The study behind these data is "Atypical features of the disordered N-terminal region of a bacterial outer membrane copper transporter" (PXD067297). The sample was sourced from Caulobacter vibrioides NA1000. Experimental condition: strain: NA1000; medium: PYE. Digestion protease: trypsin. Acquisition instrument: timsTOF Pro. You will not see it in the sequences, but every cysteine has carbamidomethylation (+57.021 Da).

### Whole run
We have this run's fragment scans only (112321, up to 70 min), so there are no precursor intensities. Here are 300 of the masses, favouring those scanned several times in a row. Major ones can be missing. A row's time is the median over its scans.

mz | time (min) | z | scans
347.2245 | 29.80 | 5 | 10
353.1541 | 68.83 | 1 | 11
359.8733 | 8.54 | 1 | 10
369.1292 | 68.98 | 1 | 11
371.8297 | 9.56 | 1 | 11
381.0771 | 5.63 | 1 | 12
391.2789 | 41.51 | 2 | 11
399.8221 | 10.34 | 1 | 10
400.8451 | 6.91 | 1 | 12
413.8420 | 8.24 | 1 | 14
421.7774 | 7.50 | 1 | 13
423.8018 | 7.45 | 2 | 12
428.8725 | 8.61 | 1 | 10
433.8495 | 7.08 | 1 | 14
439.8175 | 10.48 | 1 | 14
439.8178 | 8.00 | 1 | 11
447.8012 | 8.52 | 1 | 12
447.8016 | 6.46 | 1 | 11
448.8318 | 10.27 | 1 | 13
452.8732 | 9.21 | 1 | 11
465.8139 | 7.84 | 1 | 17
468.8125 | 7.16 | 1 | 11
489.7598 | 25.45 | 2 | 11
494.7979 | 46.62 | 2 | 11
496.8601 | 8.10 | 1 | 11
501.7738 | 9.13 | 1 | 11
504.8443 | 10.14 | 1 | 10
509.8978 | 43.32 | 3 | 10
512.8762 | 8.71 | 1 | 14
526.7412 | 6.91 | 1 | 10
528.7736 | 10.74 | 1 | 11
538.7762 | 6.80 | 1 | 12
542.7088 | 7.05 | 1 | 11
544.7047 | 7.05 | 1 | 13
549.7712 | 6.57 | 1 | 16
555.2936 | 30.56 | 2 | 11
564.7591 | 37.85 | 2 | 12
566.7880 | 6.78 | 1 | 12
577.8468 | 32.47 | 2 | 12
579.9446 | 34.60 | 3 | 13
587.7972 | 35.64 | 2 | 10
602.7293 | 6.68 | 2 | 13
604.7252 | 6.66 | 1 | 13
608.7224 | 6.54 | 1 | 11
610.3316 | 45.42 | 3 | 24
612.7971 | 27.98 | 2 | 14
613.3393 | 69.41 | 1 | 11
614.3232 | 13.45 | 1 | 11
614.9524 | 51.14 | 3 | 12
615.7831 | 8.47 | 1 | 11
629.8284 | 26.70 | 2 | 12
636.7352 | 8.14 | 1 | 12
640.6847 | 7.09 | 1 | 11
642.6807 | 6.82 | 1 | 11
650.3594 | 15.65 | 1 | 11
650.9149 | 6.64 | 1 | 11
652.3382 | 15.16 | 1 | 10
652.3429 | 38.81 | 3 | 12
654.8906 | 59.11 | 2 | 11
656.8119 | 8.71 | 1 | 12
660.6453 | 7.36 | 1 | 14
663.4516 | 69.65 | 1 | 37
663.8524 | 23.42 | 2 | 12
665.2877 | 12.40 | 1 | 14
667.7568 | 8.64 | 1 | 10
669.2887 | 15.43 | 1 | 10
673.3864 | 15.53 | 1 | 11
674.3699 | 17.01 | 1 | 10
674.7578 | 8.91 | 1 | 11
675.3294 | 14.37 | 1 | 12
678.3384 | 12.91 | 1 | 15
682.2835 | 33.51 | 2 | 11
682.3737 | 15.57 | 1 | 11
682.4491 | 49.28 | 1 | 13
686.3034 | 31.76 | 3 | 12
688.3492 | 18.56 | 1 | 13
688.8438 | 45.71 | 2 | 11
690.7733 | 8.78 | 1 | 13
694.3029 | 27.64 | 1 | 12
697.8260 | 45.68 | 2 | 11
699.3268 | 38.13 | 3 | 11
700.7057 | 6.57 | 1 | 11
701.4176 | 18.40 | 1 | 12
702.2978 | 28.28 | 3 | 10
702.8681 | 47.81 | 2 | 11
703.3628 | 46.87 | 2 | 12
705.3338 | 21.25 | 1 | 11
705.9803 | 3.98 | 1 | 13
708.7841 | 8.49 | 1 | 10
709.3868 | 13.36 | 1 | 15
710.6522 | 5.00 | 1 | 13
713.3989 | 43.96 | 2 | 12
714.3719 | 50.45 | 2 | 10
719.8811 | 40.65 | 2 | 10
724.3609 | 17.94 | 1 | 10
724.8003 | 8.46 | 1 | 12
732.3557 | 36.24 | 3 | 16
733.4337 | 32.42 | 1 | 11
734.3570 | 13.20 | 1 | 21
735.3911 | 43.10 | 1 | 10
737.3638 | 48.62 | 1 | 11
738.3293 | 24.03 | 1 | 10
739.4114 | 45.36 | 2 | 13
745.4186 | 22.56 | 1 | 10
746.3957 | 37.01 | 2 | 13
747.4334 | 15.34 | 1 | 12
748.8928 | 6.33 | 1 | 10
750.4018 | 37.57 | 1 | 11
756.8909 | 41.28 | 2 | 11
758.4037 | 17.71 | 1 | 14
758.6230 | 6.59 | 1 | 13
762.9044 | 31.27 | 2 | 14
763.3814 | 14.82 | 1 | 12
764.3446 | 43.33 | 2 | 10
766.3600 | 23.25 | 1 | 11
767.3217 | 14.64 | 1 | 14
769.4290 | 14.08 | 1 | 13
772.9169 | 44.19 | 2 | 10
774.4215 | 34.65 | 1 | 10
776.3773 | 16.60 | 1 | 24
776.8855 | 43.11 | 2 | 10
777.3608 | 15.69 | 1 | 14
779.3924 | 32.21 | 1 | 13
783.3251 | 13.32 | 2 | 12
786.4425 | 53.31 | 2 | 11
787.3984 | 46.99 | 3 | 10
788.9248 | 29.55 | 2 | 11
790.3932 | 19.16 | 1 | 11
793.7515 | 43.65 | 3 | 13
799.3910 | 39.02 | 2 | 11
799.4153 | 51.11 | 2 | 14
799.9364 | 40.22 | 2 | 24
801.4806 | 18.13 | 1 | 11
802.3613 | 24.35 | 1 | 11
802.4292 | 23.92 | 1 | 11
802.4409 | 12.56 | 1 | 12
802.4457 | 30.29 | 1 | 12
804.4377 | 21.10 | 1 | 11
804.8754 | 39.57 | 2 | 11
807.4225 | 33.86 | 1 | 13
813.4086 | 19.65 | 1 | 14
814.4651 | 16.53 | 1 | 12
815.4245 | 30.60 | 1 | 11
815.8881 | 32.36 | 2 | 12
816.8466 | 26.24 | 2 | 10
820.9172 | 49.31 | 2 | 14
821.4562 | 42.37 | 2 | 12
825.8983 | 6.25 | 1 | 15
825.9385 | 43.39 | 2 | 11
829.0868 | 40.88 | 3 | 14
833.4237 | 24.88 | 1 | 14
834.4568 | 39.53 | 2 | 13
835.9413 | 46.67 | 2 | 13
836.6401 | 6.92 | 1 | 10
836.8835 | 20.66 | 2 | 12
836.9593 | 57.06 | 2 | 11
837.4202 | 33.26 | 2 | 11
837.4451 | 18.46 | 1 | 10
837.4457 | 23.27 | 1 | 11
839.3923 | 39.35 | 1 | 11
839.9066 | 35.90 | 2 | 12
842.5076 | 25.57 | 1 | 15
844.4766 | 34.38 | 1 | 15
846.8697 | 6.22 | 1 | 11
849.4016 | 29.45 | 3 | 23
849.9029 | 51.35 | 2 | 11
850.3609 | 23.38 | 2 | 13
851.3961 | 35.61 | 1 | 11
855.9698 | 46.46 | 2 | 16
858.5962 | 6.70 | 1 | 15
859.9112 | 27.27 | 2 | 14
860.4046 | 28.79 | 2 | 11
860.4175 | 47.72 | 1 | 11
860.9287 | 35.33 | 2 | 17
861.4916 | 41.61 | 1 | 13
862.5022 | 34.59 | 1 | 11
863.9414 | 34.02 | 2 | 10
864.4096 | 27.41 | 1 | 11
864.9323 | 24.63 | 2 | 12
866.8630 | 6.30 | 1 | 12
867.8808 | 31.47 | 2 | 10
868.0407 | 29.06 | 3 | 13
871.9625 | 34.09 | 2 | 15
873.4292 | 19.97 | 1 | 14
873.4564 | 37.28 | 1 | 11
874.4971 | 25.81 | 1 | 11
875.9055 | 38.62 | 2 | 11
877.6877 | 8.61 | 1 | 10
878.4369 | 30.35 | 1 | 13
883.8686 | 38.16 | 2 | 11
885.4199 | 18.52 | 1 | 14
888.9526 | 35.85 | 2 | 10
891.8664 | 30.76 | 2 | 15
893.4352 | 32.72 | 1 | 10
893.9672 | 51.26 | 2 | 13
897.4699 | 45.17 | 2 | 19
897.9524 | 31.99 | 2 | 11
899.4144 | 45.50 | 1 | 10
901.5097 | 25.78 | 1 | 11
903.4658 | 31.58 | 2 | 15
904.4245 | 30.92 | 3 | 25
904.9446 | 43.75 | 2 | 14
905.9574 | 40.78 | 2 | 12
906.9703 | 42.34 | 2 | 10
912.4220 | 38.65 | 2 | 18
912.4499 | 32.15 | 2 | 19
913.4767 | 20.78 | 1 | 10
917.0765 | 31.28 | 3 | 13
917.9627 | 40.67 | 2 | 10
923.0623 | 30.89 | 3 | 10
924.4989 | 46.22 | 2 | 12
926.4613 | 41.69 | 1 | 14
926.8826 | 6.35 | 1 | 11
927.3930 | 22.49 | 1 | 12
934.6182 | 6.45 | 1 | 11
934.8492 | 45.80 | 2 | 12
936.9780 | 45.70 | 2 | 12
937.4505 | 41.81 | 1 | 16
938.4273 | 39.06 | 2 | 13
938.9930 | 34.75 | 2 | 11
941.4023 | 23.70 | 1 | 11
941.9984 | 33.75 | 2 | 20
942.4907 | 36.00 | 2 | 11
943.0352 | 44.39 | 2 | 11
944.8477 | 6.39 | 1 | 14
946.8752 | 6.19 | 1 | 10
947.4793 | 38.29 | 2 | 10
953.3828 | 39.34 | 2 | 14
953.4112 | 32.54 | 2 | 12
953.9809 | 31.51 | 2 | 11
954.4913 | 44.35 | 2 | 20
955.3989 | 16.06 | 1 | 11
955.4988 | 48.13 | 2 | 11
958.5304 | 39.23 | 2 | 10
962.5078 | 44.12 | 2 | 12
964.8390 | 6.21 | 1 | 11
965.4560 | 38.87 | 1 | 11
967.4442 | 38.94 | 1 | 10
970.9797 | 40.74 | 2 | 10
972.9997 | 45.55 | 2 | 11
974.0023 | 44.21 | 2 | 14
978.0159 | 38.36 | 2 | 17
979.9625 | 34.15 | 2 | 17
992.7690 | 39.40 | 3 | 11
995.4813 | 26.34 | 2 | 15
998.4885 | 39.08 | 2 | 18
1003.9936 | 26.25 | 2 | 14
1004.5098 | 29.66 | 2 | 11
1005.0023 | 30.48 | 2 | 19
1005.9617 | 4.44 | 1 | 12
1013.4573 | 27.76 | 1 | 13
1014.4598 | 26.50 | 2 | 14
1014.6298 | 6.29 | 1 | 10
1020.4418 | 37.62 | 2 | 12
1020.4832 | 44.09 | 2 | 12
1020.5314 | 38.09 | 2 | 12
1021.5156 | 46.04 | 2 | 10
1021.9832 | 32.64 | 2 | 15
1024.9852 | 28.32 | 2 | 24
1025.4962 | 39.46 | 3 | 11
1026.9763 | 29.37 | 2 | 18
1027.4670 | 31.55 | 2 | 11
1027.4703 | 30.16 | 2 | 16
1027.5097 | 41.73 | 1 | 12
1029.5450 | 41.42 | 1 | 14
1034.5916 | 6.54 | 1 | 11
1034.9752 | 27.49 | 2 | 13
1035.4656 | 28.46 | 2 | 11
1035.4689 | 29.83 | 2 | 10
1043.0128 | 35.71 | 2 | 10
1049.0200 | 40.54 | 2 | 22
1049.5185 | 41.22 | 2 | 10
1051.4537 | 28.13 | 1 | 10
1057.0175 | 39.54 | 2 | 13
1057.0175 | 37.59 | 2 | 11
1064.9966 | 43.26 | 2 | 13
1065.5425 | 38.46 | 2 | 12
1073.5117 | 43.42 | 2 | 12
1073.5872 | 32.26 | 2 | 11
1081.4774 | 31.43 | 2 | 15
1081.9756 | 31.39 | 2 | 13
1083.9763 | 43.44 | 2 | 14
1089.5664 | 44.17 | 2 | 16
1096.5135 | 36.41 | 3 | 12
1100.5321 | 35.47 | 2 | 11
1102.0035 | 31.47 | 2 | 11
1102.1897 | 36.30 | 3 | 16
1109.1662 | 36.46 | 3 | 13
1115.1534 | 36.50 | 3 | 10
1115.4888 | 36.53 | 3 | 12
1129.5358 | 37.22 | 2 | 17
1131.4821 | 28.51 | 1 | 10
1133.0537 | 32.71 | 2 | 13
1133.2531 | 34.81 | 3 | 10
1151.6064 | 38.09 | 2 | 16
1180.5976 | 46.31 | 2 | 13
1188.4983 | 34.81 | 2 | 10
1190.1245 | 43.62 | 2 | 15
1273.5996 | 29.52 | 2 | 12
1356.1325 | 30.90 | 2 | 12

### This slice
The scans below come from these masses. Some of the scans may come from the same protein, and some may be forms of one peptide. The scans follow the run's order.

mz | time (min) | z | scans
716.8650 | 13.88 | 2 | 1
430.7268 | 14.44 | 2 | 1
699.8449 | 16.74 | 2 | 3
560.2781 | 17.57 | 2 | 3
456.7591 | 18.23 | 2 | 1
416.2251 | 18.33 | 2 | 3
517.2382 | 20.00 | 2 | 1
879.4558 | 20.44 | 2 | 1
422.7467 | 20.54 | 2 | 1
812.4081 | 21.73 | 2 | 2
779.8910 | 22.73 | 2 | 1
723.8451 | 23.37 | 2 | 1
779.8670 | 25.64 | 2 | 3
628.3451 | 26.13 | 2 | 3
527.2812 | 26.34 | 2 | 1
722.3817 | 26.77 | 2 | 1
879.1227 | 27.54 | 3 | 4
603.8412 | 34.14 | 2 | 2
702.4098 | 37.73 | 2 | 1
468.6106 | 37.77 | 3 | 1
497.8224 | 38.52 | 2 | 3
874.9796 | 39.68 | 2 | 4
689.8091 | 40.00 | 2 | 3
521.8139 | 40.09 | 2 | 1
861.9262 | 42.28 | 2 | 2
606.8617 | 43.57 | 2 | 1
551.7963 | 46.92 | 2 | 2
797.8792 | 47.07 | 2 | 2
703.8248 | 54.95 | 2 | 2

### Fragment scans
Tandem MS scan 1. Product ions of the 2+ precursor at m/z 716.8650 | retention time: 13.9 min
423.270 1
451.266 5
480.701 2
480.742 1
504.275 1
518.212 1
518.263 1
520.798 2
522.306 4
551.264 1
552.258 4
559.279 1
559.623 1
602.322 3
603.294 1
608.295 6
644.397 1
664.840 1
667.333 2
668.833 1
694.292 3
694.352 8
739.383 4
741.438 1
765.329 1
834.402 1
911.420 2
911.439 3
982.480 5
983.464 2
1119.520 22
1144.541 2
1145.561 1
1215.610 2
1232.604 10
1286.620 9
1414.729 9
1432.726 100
Leading candidate: VTIHAGDHGAGQAAK, near certain
Protein: 3-hydroxyisobutyrate dehydrogenase (CCNA_01416, A0A0H3C9B4)
What each peak is:
* 602.32 = y7
* 739.38 = y8
* 911.44 = y10
* 982.48 = y11
* 1119.52 = y12
* 1232.60 = y13
* 667.33 = y14++
* 451.27 = b4
* 522.31 = b5
* 694.35 = b7
* 1144.54 = b12
* 1215.61 = b13
* 608.30 = b13++
* 1286.62 = b14
* 551.26 = y12-H2O++
* 423.27 = a4
* 1432.73 = p

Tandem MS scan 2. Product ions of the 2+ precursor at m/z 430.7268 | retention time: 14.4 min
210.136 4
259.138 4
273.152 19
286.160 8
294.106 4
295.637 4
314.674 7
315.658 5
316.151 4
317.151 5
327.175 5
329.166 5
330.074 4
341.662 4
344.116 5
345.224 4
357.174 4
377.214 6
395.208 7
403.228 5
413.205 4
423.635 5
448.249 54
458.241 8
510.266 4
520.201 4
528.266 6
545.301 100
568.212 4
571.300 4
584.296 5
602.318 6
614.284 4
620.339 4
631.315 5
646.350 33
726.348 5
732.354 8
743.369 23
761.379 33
Leading candidate: VDTPATTR, near certain
Protein: Two-component response regulator (CCNA_02783, A0A0H3CD37)
What each peak is:
* 377.21 = y3
* 448.25 = y4
* 545.30 = y5
* 273.15 = y5++
* 646.35 = y6
* 761.38 = y7
* 316.15 = b3
* 413.21 = b4
* 259.14 = y2-NH3
* 314.67 = y6-H2O++
* 743.37 = y7-H2O

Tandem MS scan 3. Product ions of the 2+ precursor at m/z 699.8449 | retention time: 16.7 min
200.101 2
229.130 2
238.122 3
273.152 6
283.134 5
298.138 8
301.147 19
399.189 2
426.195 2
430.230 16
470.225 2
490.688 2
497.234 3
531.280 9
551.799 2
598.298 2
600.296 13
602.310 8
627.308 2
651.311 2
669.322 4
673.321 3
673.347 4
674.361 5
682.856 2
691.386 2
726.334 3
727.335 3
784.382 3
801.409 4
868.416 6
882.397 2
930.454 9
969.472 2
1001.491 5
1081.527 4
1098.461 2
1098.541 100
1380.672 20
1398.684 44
Leading candidate: GAATPAEQAATPDAK, near certain
Protein: Outer membrane protein (CCNA_03678, A0A0H3CFM0)
What each peak is:
* 430.23 = y4
* 531.28 = y5
* 602.31 = y6
* 673.35 = y7
* 801.41 = y8
* 930.45 = y9
* 1001.49 = y10
* 1098.54 = y11
* 600.30 = y12++
* 200.10 = b3
* 301.15 = b4
* 726.33 = b8
* 868.42 = b10
* 969.47 = b11
* 784.38 = y8-NH3
* 1081.53 = y11-NH3
* 627.31 = y13-NH3++
* 1398.68 = p
* 298.14 = int. PAE
* 399.19 = int. TPAE
* 426.20 = int. PAEQ
* 497.23 = int. PAEQA

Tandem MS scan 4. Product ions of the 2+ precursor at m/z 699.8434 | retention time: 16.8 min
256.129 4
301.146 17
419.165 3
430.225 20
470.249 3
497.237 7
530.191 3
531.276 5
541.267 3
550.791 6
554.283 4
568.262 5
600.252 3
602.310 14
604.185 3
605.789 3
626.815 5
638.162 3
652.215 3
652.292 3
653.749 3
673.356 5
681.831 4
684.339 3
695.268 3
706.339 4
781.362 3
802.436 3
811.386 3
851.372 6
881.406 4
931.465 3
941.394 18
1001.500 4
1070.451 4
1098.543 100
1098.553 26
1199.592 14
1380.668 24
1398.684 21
The same precursor as scan 3 and at about the same time. The peaks in common include that scan's b4, y4, y5, y6, y7, y10 and y11.
Leading candidate: GAATPAEQAATPDAK, near certain
Protein: Outer membrane protein (CCNA_03678, A0A0H3CFM0)
What each peak is:
* 430.23 = y4
* 531.28 = y5
* 602.31 = y6
* 673.36 = y7
* 1001.50 = y10
* 1098.54 = y11
* 1199.59 = y12
* 301.15 = b4
* 541.27 = y11-NH3++
* 626.82 = y13-H2O++
* 1398.68 = p
* 497.24 = int. PAEQA

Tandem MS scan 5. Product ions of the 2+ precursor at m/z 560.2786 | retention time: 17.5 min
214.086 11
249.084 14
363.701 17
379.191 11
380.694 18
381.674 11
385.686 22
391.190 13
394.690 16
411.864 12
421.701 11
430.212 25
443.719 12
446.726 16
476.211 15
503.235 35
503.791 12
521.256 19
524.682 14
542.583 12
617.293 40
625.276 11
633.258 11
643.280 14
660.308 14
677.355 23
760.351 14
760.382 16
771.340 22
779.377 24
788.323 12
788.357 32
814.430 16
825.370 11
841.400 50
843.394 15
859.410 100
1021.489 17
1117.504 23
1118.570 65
Leading candidate: unassigned

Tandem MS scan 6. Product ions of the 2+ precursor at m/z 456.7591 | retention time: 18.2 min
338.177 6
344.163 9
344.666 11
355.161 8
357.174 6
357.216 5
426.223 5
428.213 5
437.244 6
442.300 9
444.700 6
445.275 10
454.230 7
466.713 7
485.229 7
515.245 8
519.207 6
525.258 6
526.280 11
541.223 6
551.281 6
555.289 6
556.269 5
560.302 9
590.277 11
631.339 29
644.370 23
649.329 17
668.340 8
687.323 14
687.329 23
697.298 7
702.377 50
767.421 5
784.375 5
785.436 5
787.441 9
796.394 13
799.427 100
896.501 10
Leading candidate: IPAADVAQK, near certain
Protein: PerM-family permease (CCNA_00087, A0A0H3C5X4)
What each peak is:
* 445.28 = y4
* 560.30 = y5
* 631.34 = y6
* 702.38 = y7
* 799.43 = y8
* 355.16 = int. PAAD
* 357.17 = int. AADV
* 454.23 = int. PAADV

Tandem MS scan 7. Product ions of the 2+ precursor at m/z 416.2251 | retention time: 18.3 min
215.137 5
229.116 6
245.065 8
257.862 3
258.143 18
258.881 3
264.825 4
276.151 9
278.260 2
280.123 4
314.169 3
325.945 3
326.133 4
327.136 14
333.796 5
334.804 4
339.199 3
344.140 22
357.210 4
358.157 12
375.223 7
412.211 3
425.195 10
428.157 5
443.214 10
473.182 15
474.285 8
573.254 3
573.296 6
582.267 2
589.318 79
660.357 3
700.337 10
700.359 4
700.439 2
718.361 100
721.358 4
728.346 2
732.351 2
Leading candidate: IEDVVEK, near certain
Protein: chorismate mutase (CCNA_01173, A0A0H3C6N4)
What each peak is:
* 276.15 = y2
* 375.22 = y3
* 474.29 = y4
* 589.32 = y5
* 718.36 = y6
* 358.16 = b3
* 258.14 = y2-H2O
* 357.21 = y3-H2O
* 700.36 = y6-H2O
* 215.14 = a2
* 229.12 = int. VE
* 314.17 = int. DVV
* 326.13 = int. EDV-H2O
* 344.14 = int. EDV
* 443.21 = int. EDVV

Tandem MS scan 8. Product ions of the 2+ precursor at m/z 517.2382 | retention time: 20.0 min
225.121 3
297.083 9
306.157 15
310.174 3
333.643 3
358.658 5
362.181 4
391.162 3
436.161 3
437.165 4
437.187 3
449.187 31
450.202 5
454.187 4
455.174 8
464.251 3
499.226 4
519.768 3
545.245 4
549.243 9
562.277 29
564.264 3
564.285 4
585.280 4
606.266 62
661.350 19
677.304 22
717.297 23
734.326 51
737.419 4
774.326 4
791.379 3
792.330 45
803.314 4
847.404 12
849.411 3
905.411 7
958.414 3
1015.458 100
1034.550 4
Leading candidate: QLDDLCNR, near certain
Protein: Chromosome-partitioning protein ParB (parB, B8GW30)
What each peak is:
* 449.19 = y3
* 562.28 = y4
* 677.30 = y5
* 792.33 = y6
* 905.41 = y7
* 585.28 = b5
* 545.25 = y4-NH3
* 774.33 = y6-H2O
* 225.12 = b2-NH3
* 454.19 = b4-H2O
* 455.17 = b4-NH3

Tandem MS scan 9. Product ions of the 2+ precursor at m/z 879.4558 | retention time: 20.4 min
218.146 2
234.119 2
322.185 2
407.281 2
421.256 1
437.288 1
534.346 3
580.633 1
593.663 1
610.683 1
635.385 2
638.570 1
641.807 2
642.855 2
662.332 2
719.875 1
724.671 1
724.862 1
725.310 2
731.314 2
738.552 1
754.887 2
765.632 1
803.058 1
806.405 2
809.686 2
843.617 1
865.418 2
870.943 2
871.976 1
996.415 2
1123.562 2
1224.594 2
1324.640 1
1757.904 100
Leading candidate: LHAIVTKPYGEDSEAK, very likely
Protein: Two-component response regulator (CCNA_02783, A0A0H3CD37)
What each peak is:
* 218.15 = y2
* 1224.59 = y11
* 662.33 = y12++
* 322.19 = b3
* 534.35 = b5
* 635.39 = b6
* 806.41 = b15++
* 870.94 = p-NH3++
* 1757.90 = p

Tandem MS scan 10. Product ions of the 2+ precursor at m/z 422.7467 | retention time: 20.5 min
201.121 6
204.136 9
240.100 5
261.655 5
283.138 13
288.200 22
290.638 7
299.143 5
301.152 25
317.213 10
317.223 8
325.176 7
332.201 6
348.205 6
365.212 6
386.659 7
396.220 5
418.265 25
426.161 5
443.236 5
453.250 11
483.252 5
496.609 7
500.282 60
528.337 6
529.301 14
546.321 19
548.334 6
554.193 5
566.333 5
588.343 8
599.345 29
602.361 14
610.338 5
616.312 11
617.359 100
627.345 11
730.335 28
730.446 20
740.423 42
Leading candidate: NIAQTIGK, near certain
Protein: Chromosome-partitioning protein ParB (parB, B8GW30)
What each peak is:
* 204.14 = y2
* 317.22 = y3
* 418.27 = y4
* 546.32 = y5
* 617.36 = y6
* 730.45 = y7
* 201.12 = y4-NH3++
* 529.30 = y5-NH3
* 599.35 = y6-H2O
* 283.14 = int. AQT-H2O
* 301.15 = int. AQT

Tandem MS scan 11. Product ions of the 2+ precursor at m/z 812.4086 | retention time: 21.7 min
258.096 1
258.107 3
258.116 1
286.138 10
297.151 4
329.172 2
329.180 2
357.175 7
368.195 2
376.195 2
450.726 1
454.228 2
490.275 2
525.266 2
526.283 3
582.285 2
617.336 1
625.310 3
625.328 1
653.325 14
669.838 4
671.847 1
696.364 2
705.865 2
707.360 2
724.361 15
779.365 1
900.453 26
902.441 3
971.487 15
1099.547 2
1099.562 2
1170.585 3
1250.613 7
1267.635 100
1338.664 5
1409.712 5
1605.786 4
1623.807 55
Leading candidate: VDAAPAQAPGEQLGGSR, near certain
Protein: Chromosome-partitioning protein ParB (parB, B8GW30)
What each peak is:
* 376.20 = y4
* 617.34 = y6
* 900.45 = y9
* 450.73 = y9++
* 971.49 = y10
* 1099.55 = y11
* 1170.59 = y12
* 1267.64 = y13
* 1338.66 = y14
* 669.84 = y14++
* 1409.71 = y15
* 286.14 = b3
* 357.18 = b4
* 454.23 = b5
* 525.27 = b6
* 653.33 = b7
* 724.36 = b8
* 1250.61 = y13-NH3
* 625.31 = y13-H2O++
* 329.18 = a4
* 625.33 = a7
* 696.36 = a8
* 1623.81 = p
* 258.11 = int. EQ
* 582.29 = int. PGEQLG

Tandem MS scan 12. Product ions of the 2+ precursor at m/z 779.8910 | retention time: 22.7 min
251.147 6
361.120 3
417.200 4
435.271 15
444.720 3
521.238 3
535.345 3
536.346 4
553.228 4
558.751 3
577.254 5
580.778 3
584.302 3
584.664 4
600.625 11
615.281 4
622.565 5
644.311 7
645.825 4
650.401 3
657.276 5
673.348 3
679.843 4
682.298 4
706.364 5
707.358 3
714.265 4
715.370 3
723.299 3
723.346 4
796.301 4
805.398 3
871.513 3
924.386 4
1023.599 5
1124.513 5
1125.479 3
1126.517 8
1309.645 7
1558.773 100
Leading candidate: LHAIVTKPYGEDSE, near certain
Protein: Two-component response regulator (CCNA_02783, A0A0H3CD37)
What each peak is:
* 796.30 = y7
* 924.39 = y8
* 1124.51 = y10
* 723.35 = y13++
* 251.15 = b2
* 435.27 = b4
* 1023.60 = b9
* 706.36 = b13++
* 645.83 = y12-H2O++
* 1558.77 = p

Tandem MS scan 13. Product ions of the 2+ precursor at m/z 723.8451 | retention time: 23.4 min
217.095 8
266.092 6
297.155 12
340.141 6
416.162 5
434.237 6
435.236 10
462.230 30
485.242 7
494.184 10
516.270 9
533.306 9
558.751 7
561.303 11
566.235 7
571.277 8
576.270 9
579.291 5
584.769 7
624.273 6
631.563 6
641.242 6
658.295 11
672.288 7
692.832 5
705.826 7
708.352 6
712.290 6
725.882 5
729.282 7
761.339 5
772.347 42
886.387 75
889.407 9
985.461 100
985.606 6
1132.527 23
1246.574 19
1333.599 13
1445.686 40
Leading candidate: LSNFVNSNSSSYK, near certain
Protein: TonB-dependent maltose outer membrane transporter malA (malA, A0A0H3C8W8)
What each peak is:
* 571.28 = y5
* 772.35 = y7
* 886.39 = y8
* 985.46 = y9
* 1132.53 = y10
* 1246.57 = y11
* 1333.60 = y12
* 462.23 = b4
* 561.30 = b5
* 658.30 = y12-H2O++
* 297.16 = b3-H2O
* 434.24 = a4
* 533.31 = a5

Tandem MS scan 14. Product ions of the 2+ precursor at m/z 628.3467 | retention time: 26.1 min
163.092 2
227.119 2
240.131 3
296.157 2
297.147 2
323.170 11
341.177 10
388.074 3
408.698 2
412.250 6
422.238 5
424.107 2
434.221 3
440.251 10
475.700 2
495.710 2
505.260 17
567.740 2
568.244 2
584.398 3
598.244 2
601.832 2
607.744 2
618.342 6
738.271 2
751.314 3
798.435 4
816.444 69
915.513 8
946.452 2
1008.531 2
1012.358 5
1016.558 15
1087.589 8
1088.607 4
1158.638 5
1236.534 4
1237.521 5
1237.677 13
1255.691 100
Leading candidate: PAATVPTLAGETK, near certain
Protein: Outer membrane protein (CCNA_03678, A0A0H3CFM0)
What each peak is:
* 434.22 = y4
* 505.26 = y5
* 618.34 = y6
* 816.44 = y8
* 915.51 = y9
* 1016.56 = y10
* 1087.59 = y11
* 1158.64 = y12
* 240.13 = b3
* 341.18 = b4
* 440.25 = b5
* 1008.53 = b11
* 798.44 = y8-H2O
* 323.17 = b4-H2O
* 422.24 = b5-H2O
* 412.25 = a5
* 1255.69 = p

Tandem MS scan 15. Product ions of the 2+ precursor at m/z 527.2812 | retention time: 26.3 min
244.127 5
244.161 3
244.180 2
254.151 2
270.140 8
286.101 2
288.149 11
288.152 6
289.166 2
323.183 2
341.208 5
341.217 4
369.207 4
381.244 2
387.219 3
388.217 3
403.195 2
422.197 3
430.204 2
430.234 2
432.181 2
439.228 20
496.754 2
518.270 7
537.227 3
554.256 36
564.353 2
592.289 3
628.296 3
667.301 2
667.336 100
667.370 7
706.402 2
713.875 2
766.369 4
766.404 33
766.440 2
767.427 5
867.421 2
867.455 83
Leading candidate: SVTVIDYTR, near certain
Protein: Two-component response regulator (CCNA_02783, A0A0H3CD37)
What each peak is:
* 439.23 = y3
* 554.26 = y4
* 667.34 = y5
* 766.40 = y6
* 867.46 = y7
* 288.15 = b3
* 387.22 = b4
* 422.20 = y3-NH3
* 537.23 = y4-NH3
* 270.14 = b3-H2O
* 369.21 = b4-H2O
* 518.27 = p-H2O++

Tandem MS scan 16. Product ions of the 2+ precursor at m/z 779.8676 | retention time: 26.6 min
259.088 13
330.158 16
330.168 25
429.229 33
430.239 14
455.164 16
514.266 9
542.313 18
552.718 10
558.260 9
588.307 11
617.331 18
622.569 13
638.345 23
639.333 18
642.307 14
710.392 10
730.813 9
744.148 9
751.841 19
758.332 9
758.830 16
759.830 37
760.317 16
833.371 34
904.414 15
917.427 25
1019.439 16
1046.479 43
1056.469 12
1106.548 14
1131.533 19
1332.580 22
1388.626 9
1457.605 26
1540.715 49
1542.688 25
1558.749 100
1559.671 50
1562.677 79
Leading candidate: VADNIEDNAEDVVR, likely
Protein: Two-component response regulator (CCNA_02783, A0A0H3CD37), if the peptide is right
What each peak is:
* 617.33 = y5
* 917.43 = y8
* 1046.48 = y9
* 1388.63 = y12
* 642.31 = b6

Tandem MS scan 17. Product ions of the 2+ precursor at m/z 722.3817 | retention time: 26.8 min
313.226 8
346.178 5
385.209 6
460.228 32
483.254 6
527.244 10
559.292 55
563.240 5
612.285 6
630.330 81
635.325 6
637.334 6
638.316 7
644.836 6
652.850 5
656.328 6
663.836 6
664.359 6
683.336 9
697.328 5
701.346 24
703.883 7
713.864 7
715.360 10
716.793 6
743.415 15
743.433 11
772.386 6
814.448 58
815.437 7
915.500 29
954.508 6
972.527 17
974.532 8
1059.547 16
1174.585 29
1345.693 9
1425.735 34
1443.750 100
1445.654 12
Leading candidate: VGIDSGTALAVNNGR, near certain
Protein: Two-component response regulator (CCNA_02783, A0A0H3CD37)
What each peak is:
* 346.18 = y3
* 460.23 = y4
* 559.29 = y5
* 630.33 = y6
* 743.42 = y7
* 814.45 = y8
* 915.50 = y9
* 972.53 = y10
* 1059.55 = y11
* 1174.59 = y12
* 385.21 = b4
* 701.35 = b8
* 954.51 = y10-H2O
* 635.33 = y13-H2O++
* 663.84 = y14-H2O++
* 683.34 = b8-H2O
* 713.86 = p-NH3++
* 1443.75 = p

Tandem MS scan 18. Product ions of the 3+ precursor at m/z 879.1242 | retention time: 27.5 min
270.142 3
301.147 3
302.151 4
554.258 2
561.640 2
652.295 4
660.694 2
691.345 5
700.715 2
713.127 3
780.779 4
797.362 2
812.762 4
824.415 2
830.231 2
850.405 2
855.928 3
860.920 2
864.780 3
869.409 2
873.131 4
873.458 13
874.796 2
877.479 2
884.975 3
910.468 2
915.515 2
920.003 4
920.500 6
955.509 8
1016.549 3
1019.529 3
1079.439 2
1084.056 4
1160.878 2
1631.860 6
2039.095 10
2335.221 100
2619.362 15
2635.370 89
Leading candidate: GAATPAEQAATPDAKPAATVPTLAGETK, very likely
Protein: Outer membrane protein (CCNA_03678, A0A0H3CFM0)
What each peak is:
* 915.52 = y9
* 1016.55 = y10
* 920.00 = y19++
* 955.51 = y20++
* 1019.53 = y21++
* 1084.06 = y22++
* 2335.22 = y24
* 301.15 = b4
* 797.36 = b9
* 860.92 = b19++
* 910.47 = b20++
* 850.41 = b10-H2O
* 873.13 = p-H2O+++
* 873.46 = p-NH3+++
* 270.14 = int. ATP
* 920.50 = y19++ iso1

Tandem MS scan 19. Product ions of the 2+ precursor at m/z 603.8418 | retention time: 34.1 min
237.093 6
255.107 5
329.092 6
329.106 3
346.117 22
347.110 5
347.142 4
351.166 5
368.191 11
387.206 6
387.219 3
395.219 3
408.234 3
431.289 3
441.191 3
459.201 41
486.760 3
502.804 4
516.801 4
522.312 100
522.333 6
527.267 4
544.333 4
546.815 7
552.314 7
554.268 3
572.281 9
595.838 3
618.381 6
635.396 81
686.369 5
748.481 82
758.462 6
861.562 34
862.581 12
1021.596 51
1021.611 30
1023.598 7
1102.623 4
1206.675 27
Leading candidate: NACLILPLHR, near certain
Protein: Adenylosuccinate synthetase (purA, B8H3C9)
What each peak is:
* 522.31 = y4
* 635.40 = y5
* 748.48 = y6
* 861.56 = y7
* 431.29 = y7++
* 1021.60 = y8
* 546.82 = y9++
* 346.12 = b3
* 459.20 = b4
* 572.28 = b5
* 408.23 = y3-NH3
* 329.09 = b3-NH3
* 441.19 = b4-H2O
* 554.27 = b5-H2O
* 1206.68 = p
* 387.21 = int. CLI

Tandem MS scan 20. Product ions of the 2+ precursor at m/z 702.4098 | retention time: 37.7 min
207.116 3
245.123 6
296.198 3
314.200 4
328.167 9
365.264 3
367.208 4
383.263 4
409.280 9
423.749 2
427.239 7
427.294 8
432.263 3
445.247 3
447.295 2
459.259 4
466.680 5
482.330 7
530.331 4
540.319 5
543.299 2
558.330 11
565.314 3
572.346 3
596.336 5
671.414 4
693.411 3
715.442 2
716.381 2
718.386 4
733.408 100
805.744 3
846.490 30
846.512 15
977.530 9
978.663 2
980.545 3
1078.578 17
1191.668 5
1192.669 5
Leading candidate: IVITMLPAGPHVR, near certain
Protein: 3-hydroxyisobutyrate dehydrogenase (CCNA_01416, A0A0H3C9B4)
What each peak is:
* 565.31 = y5
* 733.41 = y7
* 367.21 = y7++
* 846.49 = y8
* 423.75 = y8++
* 977.53 = y9
* 1078.58 = y10
* 1191.67 = y11
* 596.34 = y11++
* 427.29 = b4
* 558.33 = b5
* 671.41 = b6
* 716.38 = y7-NH3
* 409.28 = b4-H2O
* 540.32 = b5-H2O
* 530.33 = a5
* 693.41 = p-H2O++
* 445.25 = int. VITM
* 459.26 = int. ITML
* 1192.67 = y11 iso1

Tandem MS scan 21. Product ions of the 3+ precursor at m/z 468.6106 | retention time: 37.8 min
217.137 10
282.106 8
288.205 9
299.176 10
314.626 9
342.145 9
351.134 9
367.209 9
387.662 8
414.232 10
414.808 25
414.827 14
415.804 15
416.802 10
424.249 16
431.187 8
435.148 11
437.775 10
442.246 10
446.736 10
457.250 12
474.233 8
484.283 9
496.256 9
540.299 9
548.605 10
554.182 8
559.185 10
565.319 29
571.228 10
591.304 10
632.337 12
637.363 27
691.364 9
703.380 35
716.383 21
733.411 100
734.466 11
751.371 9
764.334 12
Leading candidate: IVITMLPAGPHVR, toss-up
Protein: 3-hydroxyisobutyrate dehydrogenase (CCNA_01416, A0A0H3C9B4), if the peptide is right
What each peak is:
* 565.32 = y5
* 733.41 = y7
* 367.21 = y7++
* 716.38 = y7-NH3
* 637.36 = y12-NH3++

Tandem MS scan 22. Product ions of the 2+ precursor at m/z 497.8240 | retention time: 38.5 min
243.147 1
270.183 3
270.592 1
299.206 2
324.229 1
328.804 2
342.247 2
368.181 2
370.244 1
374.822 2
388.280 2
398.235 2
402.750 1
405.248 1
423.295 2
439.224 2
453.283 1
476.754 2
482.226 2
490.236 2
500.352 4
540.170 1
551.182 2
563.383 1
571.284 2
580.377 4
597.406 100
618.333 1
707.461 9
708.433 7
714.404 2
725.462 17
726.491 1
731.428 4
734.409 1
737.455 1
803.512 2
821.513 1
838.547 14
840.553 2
Leading candidate: GVLQPILVR, near certain
Protein: Chromosome-partitioning protein ParB (parB, B8GW30)
What each peak is:
* 500.35 = y4
* 597.41 = y5
* 299.21 = y5++
* 725.46 = y6
* 838.55 = y7
* 270.18 = b3
* 398.24 = b4
* 370.24 = y3-NH3
* 580.38 = y5-NH3
* 708.43 = y6-NH3
* 821.51 = y7-NH3
* 324.23 = int. PIL
* 423.30 = int. PILV

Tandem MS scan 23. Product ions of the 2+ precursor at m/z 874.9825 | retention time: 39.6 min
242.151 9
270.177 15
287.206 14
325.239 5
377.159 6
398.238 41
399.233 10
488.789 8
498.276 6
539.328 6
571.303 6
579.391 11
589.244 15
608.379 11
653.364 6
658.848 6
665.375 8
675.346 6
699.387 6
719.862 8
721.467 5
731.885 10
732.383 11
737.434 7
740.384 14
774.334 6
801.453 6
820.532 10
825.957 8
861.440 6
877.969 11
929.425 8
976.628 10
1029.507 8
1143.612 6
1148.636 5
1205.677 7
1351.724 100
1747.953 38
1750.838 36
Against scan 22, this peptide measures about 754.32 Da heavier. Shared peaks include that scan's b3 and b4. Shifted by that mass: that scan's y5 to 1351.72 (y13 here).
Leading candidate: GVLQPILVRPSPDTAGE, near certain
Protein: Chromosome-partitioning protein ParB (parB, B8GW30)
What each peak is:
* 589.24 = y6
* 929.43 = y9
* 571.30 = y11++
* 1351.72 = y13
* 740.38 = y14++
* 270.18 = b3
* 398.24 = b4
* 608.38 = b6
* 721.47 = b7
* 820.53 = b8
* 976.63 = b9
* 737.43 = b14++
* 801.45 = b16++
* 731.89 = y14-NH3++
* 242.15 = int. LQ
* 732.38 = y14-NH3++ iso1

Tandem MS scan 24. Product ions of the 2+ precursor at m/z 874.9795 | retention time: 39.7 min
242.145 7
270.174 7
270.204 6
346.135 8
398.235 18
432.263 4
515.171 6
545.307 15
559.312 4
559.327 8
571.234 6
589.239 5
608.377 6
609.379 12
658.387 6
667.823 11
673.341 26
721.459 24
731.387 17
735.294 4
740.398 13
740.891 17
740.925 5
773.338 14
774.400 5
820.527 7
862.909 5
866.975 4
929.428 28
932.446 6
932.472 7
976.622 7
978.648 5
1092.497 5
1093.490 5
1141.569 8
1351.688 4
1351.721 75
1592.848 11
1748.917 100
The same precursor as scan 23 and at about the same time. Shared peaks include that scan's b6, b7, b8, b9, y6, y9, y13 and y14++.
Leading candidate: GVLQPILVRPSPDTAGE, near certain
Protein: Chromosome-partitioning protein ParB (parB, B8GW30)
What each peak is:
* 589.24 = y6
* 773.34 = y8
* 929.43 = y9
* 1141.57 = y11
* 1351.72 = y13
* 740.40 = y14++
* 1592.85 = y15
* 398.24 = b4
* 608.38 = b6
* 721.46 = b7
* 820.53 = b8
* 976.62 = b9
* 571.23 = y6-H2O
* 731.39 = y14-H2O++

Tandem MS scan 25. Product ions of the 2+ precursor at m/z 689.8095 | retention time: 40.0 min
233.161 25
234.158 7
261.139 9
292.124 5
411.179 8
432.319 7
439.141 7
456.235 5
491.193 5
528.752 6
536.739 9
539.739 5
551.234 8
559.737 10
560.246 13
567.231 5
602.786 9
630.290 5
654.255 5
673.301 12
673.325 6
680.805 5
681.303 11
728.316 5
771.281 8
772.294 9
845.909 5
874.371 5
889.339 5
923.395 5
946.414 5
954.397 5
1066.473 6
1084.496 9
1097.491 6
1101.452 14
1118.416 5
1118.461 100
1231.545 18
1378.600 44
Leading candidate: FIGDCLHGMSLE, toss-up
Protein: Two-component response regulator (CCNA_02783, A0A0H3CD37), if the peptide is right
What each peak is:
* 261.14 = y2
* 673.30 = y6
* 946.41 = y8
* 1118.46 = b10
* 559.74 = b10++
* 1231.55 = b11
* 233.16 = a2
* 680.81 = p-H2O++
* 681.30 = p-NH3++
* 1378.60 = p
* 411.18 = int. CLH

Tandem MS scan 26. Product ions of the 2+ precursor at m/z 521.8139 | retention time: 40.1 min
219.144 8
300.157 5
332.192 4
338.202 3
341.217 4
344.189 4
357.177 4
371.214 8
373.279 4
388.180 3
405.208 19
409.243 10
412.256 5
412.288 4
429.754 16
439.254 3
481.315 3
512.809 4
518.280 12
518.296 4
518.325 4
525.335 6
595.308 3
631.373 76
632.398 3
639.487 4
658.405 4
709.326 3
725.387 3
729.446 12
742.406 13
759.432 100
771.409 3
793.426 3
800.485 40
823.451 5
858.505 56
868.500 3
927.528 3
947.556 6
Leading candidate: ALVQLLTER, near certain
Protein: chorismate mutase (CCNA_01173, A0A0H3C6N4)
What each peak is:
* 405.21 = y3
* 518.30 = y4
* 631.37 = y5
* 759.43 = y6
* 858.51 = y7
* 429.75 = y7++
* 412.26 = b4
* 525.34 = b5
* 868.50 = b8
* 388.18 = y3-NH3
* 742.41 = y6-NH3
* 371.21 = y6-H2O++
* 512.81 = p-H2O++
* 341.22 = int. LVQ

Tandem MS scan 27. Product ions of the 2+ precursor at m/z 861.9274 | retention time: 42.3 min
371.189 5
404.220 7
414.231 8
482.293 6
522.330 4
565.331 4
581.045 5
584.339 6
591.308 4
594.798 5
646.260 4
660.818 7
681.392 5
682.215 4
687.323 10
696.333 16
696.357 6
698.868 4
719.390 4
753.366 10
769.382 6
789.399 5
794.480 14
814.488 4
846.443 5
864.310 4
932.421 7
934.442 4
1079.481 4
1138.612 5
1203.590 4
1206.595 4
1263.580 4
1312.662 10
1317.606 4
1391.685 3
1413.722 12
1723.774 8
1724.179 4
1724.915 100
Leading candidate: KIADLDYDTAVDALAE, toss-up
Protein: Two-component response regulator (CCNA_02783, A0A0H3CD37), if the peptide is right
What each peak is:
* 789.40 = y8
* 934.44 = b8
* 660.82 = b12++
* 1391.69 = b13
* 696.33 = b13++
* 594.80 = b11-NH3++
* 687.32 = b13-H2O++

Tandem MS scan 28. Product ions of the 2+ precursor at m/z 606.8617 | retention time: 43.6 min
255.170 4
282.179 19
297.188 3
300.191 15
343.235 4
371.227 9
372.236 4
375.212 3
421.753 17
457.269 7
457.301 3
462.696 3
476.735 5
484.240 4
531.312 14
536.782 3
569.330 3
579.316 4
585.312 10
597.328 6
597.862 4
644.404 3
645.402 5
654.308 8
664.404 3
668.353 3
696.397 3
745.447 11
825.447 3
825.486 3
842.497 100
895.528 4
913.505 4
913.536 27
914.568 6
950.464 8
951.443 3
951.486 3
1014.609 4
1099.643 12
Leading candidate: LSVAPTIGDLVK, near certain
Protein: PerM-family permease (CCNA_00087, A0A0H3C5X4)
What each peak is:
* 531.31 = y5
* 644.40 = y6
* 745.45 = y7
* 842.50 = y8
* 421.75 = y8++
* 913.54 = y9
* 457.27 = y9++
* 1099.64 = y11
* 300.19 = b3
* 371.23 = b4
* 569.33 = b6
* 825.49 = y8-NH3
* 895.53 = y9-H2O
* 282.18 = b3-H2O
* 664.40 = b7-H2O
* 343.24 = a4
* 597.86 = p-H2O++
* 484.24 = int. PTIGD
* 597.33 = int. PTIGDL

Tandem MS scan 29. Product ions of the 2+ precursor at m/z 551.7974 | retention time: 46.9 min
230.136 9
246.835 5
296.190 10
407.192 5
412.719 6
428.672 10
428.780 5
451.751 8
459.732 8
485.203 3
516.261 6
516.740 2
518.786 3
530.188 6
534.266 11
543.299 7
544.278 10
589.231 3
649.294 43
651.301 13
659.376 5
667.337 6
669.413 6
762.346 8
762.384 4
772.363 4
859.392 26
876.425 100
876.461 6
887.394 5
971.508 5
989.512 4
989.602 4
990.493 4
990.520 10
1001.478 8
Leading candidate: IINLDDMLR, near certain
Protein: Two-component response regulator (CCNA_02783, A0A0H3CD37)
What each peak is:
* 534.27 = y4
* 649.29 = y5
* 762.38 = y6
* 876.43 = y7
* 989.51 = y8
* 516.26 = y4-H2O
* 859.39 = y7-NH3
* 971.51 = y8-H2O
* 667.34 = b6-NH3

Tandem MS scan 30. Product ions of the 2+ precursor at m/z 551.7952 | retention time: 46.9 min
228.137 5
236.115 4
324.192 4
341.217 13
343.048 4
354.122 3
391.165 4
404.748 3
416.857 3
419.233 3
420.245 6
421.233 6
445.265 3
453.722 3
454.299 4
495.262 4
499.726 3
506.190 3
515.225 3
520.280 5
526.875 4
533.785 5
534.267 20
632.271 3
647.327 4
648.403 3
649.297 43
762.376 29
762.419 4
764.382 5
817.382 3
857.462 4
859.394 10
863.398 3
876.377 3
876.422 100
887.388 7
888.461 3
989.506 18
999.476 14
Same precursor as scan 29 and at about the same time. Recurring here: that scan's y4, y5, y6, y7 and y8.
Leading candidate: IINLDDMLR, near certain
Protein: Two-component response regulator (CCNA_02783, A0A0H3CD37)
What each peak is:
* 534.27 = y4
* 649.30 = y5
* 762.38 = y6
* 876.42 = y7
* 989.51 = y8
* 495.26 = y8++
* 341.22 = b3
* 454.30 = b4
* 632.27 = y5-NH3
* 859.39 = y7-NH3
* 324.19 = b3-NH3

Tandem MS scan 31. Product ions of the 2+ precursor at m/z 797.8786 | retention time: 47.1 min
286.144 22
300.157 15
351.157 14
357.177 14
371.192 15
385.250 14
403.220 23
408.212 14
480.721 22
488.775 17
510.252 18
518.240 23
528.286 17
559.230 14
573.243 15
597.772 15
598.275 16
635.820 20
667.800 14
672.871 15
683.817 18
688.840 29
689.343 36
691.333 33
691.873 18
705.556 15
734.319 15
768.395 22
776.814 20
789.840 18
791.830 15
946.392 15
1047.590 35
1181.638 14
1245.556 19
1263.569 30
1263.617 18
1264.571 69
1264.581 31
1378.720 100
Leading candidate: IADLDYDTAVDALAE, likely
Protein: Two-component response regulator (CCNA_02783, A0A0H3CD37), if the peptide is right
What each peak is:
* 403.22 = y4
* 518.24 = y5
* 300.16 = b3
* 691.33 = b6
* 1263.57 = b12
* 510.25 = b5-H2O
* 1245.56 = b12-H2O
* 1264.58 = b12 iso1

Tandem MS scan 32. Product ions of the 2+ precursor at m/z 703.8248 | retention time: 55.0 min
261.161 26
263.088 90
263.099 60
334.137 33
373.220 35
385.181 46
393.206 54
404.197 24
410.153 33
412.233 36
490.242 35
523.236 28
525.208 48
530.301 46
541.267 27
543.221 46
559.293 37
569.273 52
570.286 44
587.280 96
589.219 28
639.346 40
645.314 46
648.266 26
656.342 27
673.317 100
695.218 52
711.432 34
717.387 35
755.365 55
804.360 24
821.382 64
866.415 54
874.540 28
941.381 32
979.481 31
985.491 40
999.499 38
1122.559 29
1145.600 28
Leading candidate: VGEGPFPAELFDE, very likely
Protein: Adenylosuccinate synthetase (purA, B8H3C9)
What each peak is:
* 263.09 = y2
* 410.15 = y3
* 523.24 = y4
* 587.28 = b6
* 755.37 = b8
* 569.27 = b6-H2O
* 979.48 = b10-H2O
* 673.32 = int. PAELFD

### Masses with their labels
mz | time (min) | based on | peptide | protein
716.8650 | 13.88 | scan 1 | VTIHAGDHGAGQAAK | 3-hydroxyisobutyrate dehydrogenase (A0A0H3C9B4)
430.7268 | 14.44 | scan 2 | VDTPATTR | Two-component response regulator (A0A0H3CD37)
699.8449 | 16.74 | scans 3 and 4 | GAATPAEQAATPDAK | Outer membrane protein (A0A0H3CFM0)
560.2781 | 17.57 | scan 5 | unlabelled | -
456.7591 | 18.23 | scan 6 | IPAADVAQK | PerM-family permease (A0A0H3C5X4)
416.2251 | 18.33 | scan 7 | IEDVVEK | chorismate mutase (A0A0H3C6N4)
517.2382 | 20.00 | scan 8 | QLDDLCNR | parB
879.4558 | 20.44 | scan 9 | LHAIVTKPYGEDSEAK | Two-component response regulator (A0A0H3CD37)
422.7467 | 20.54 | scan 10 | NIAQTIGK | parB
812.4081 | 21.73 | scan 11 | VDAAPAQAPGEQLGGSR | parB
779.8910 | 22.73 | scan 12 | LHAIVTKPYGEDSE | Two-component response regulator (A0A0H3CD37)
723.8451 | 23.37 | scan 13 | LSNFVNSNSSSYK | malA
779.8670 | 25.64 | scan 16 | VADNIEDNAEDVVR (uncertain) | Two-component response regulator (A0A0H3CD37), if the peptide is right
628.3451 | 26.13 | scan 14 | PAATVPTLAGETK | Outer membrane protein (A0A0H3CFM0)
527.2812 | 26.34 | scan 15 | SVTVIDYTR | Two-component response regulator (A0A0H3CD37)
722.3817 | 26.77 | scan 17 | VGIDSGTALAVNNGR | Two-component response regulator (A0A0H3CD37)
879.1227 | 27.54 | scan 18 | GAATPAEQAATPDAKPAATVPTLAGETK | Outer membrane protein (A0A0H3CFM0)
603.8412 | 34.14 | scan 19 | NACLILPLHR | purA
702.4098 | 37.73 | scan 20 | IVITMLPAGPHVR | 3-hydroxyisobutyrate dehydrogenase (A0A0H3C9B4)
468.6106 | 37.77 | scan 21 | IVITMLPAGPHVR (only a guess) | 3-hydroxyisobutyrate dehydrogenase (A0A0H3C9B4), if the peptide is right
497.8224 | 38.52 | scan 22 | GVLQPILVR | parB
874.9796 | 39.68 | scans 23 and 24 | GVLQPILVRPSPDTAGE | parB
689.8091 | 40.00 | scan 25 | FIGDCLHGMSLE (only a guess) | Two-component response regulator (A0A0H3CD37), if the peptide is right
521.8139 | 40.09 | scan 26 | ALVQLLTER | chorismate mutase (A0A0H3C6N4)
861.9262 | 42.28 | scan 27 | KIADLDYDTAVDALAE (uncertain) | Two-component response regulator (A0A0H3CD37), if the peptide is right
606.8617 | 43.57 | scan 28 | LSVAPTIGDLVK | PerM-family permease (A0A0H3C5X4)
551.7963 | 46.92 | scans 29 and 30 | IINLDDMLR | Two-component response regulator (A0A0H3CD37)
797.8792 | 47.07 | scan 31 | IADLDYDTAVDALAE (uncertain) | Two-component response regulator (A0A0H3CD37), if the peptide is right
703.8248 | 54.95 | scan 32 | VGEGPFPAELFDE | purA

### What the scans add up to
- Scans 1 and 20: 2 peptides of 3-hydroxyisobutyrate dehydrogenase (CCNA_01416, A0A0H3C9B4). These scans cover residues 60-72 and 155-169 of its 298 residues. Scan 21 may belong here too.
- Scans 2, 9, 12, 15, 17, 29 and 30: 6 peptides of Two-component response regulator (CCNA_02783, A0A0H3CD37). These scans cover residues 23-31, 55-63, 106-121, 154-168 and 211-218 of its 508 residues. Scans 16, 25, 27 and 31 may belong here too.
- Scans 3, 4, 14 and 18: 3 peptides of Outer membrane protein (CCNA_03678, A0A0H3CFM0). These scans cover residues 29-56 of its 208 residues.
- Scans 6 and 28: 2 peptides of PerM-family permease (CCNA_00087, A0A0H3C5X4). These scans cover residues 123-134 and 360-368 of its 369 residues.
- Scans 7 and 26: 2 peptides of chorismate mutase (CCNA_01173, A0A0H3C6N4). These scans cover residues 33-41 and 64-70 of its 109 residues.
- Scans 8, 10, 11, 22, 23 and 24: 5 peptides of Chromosome-partitioning protein ParB (parB, B8GW30). These scans cover residues 29-45, 79-95, 164-171 and 292-299 of its 304 residues.
- Scans 19 and 32: 2 peptides of Adenylosuccinate synthetase (purA, B8H3C9). These scans cover residues 102-111 and 271-283 of its 428 residues.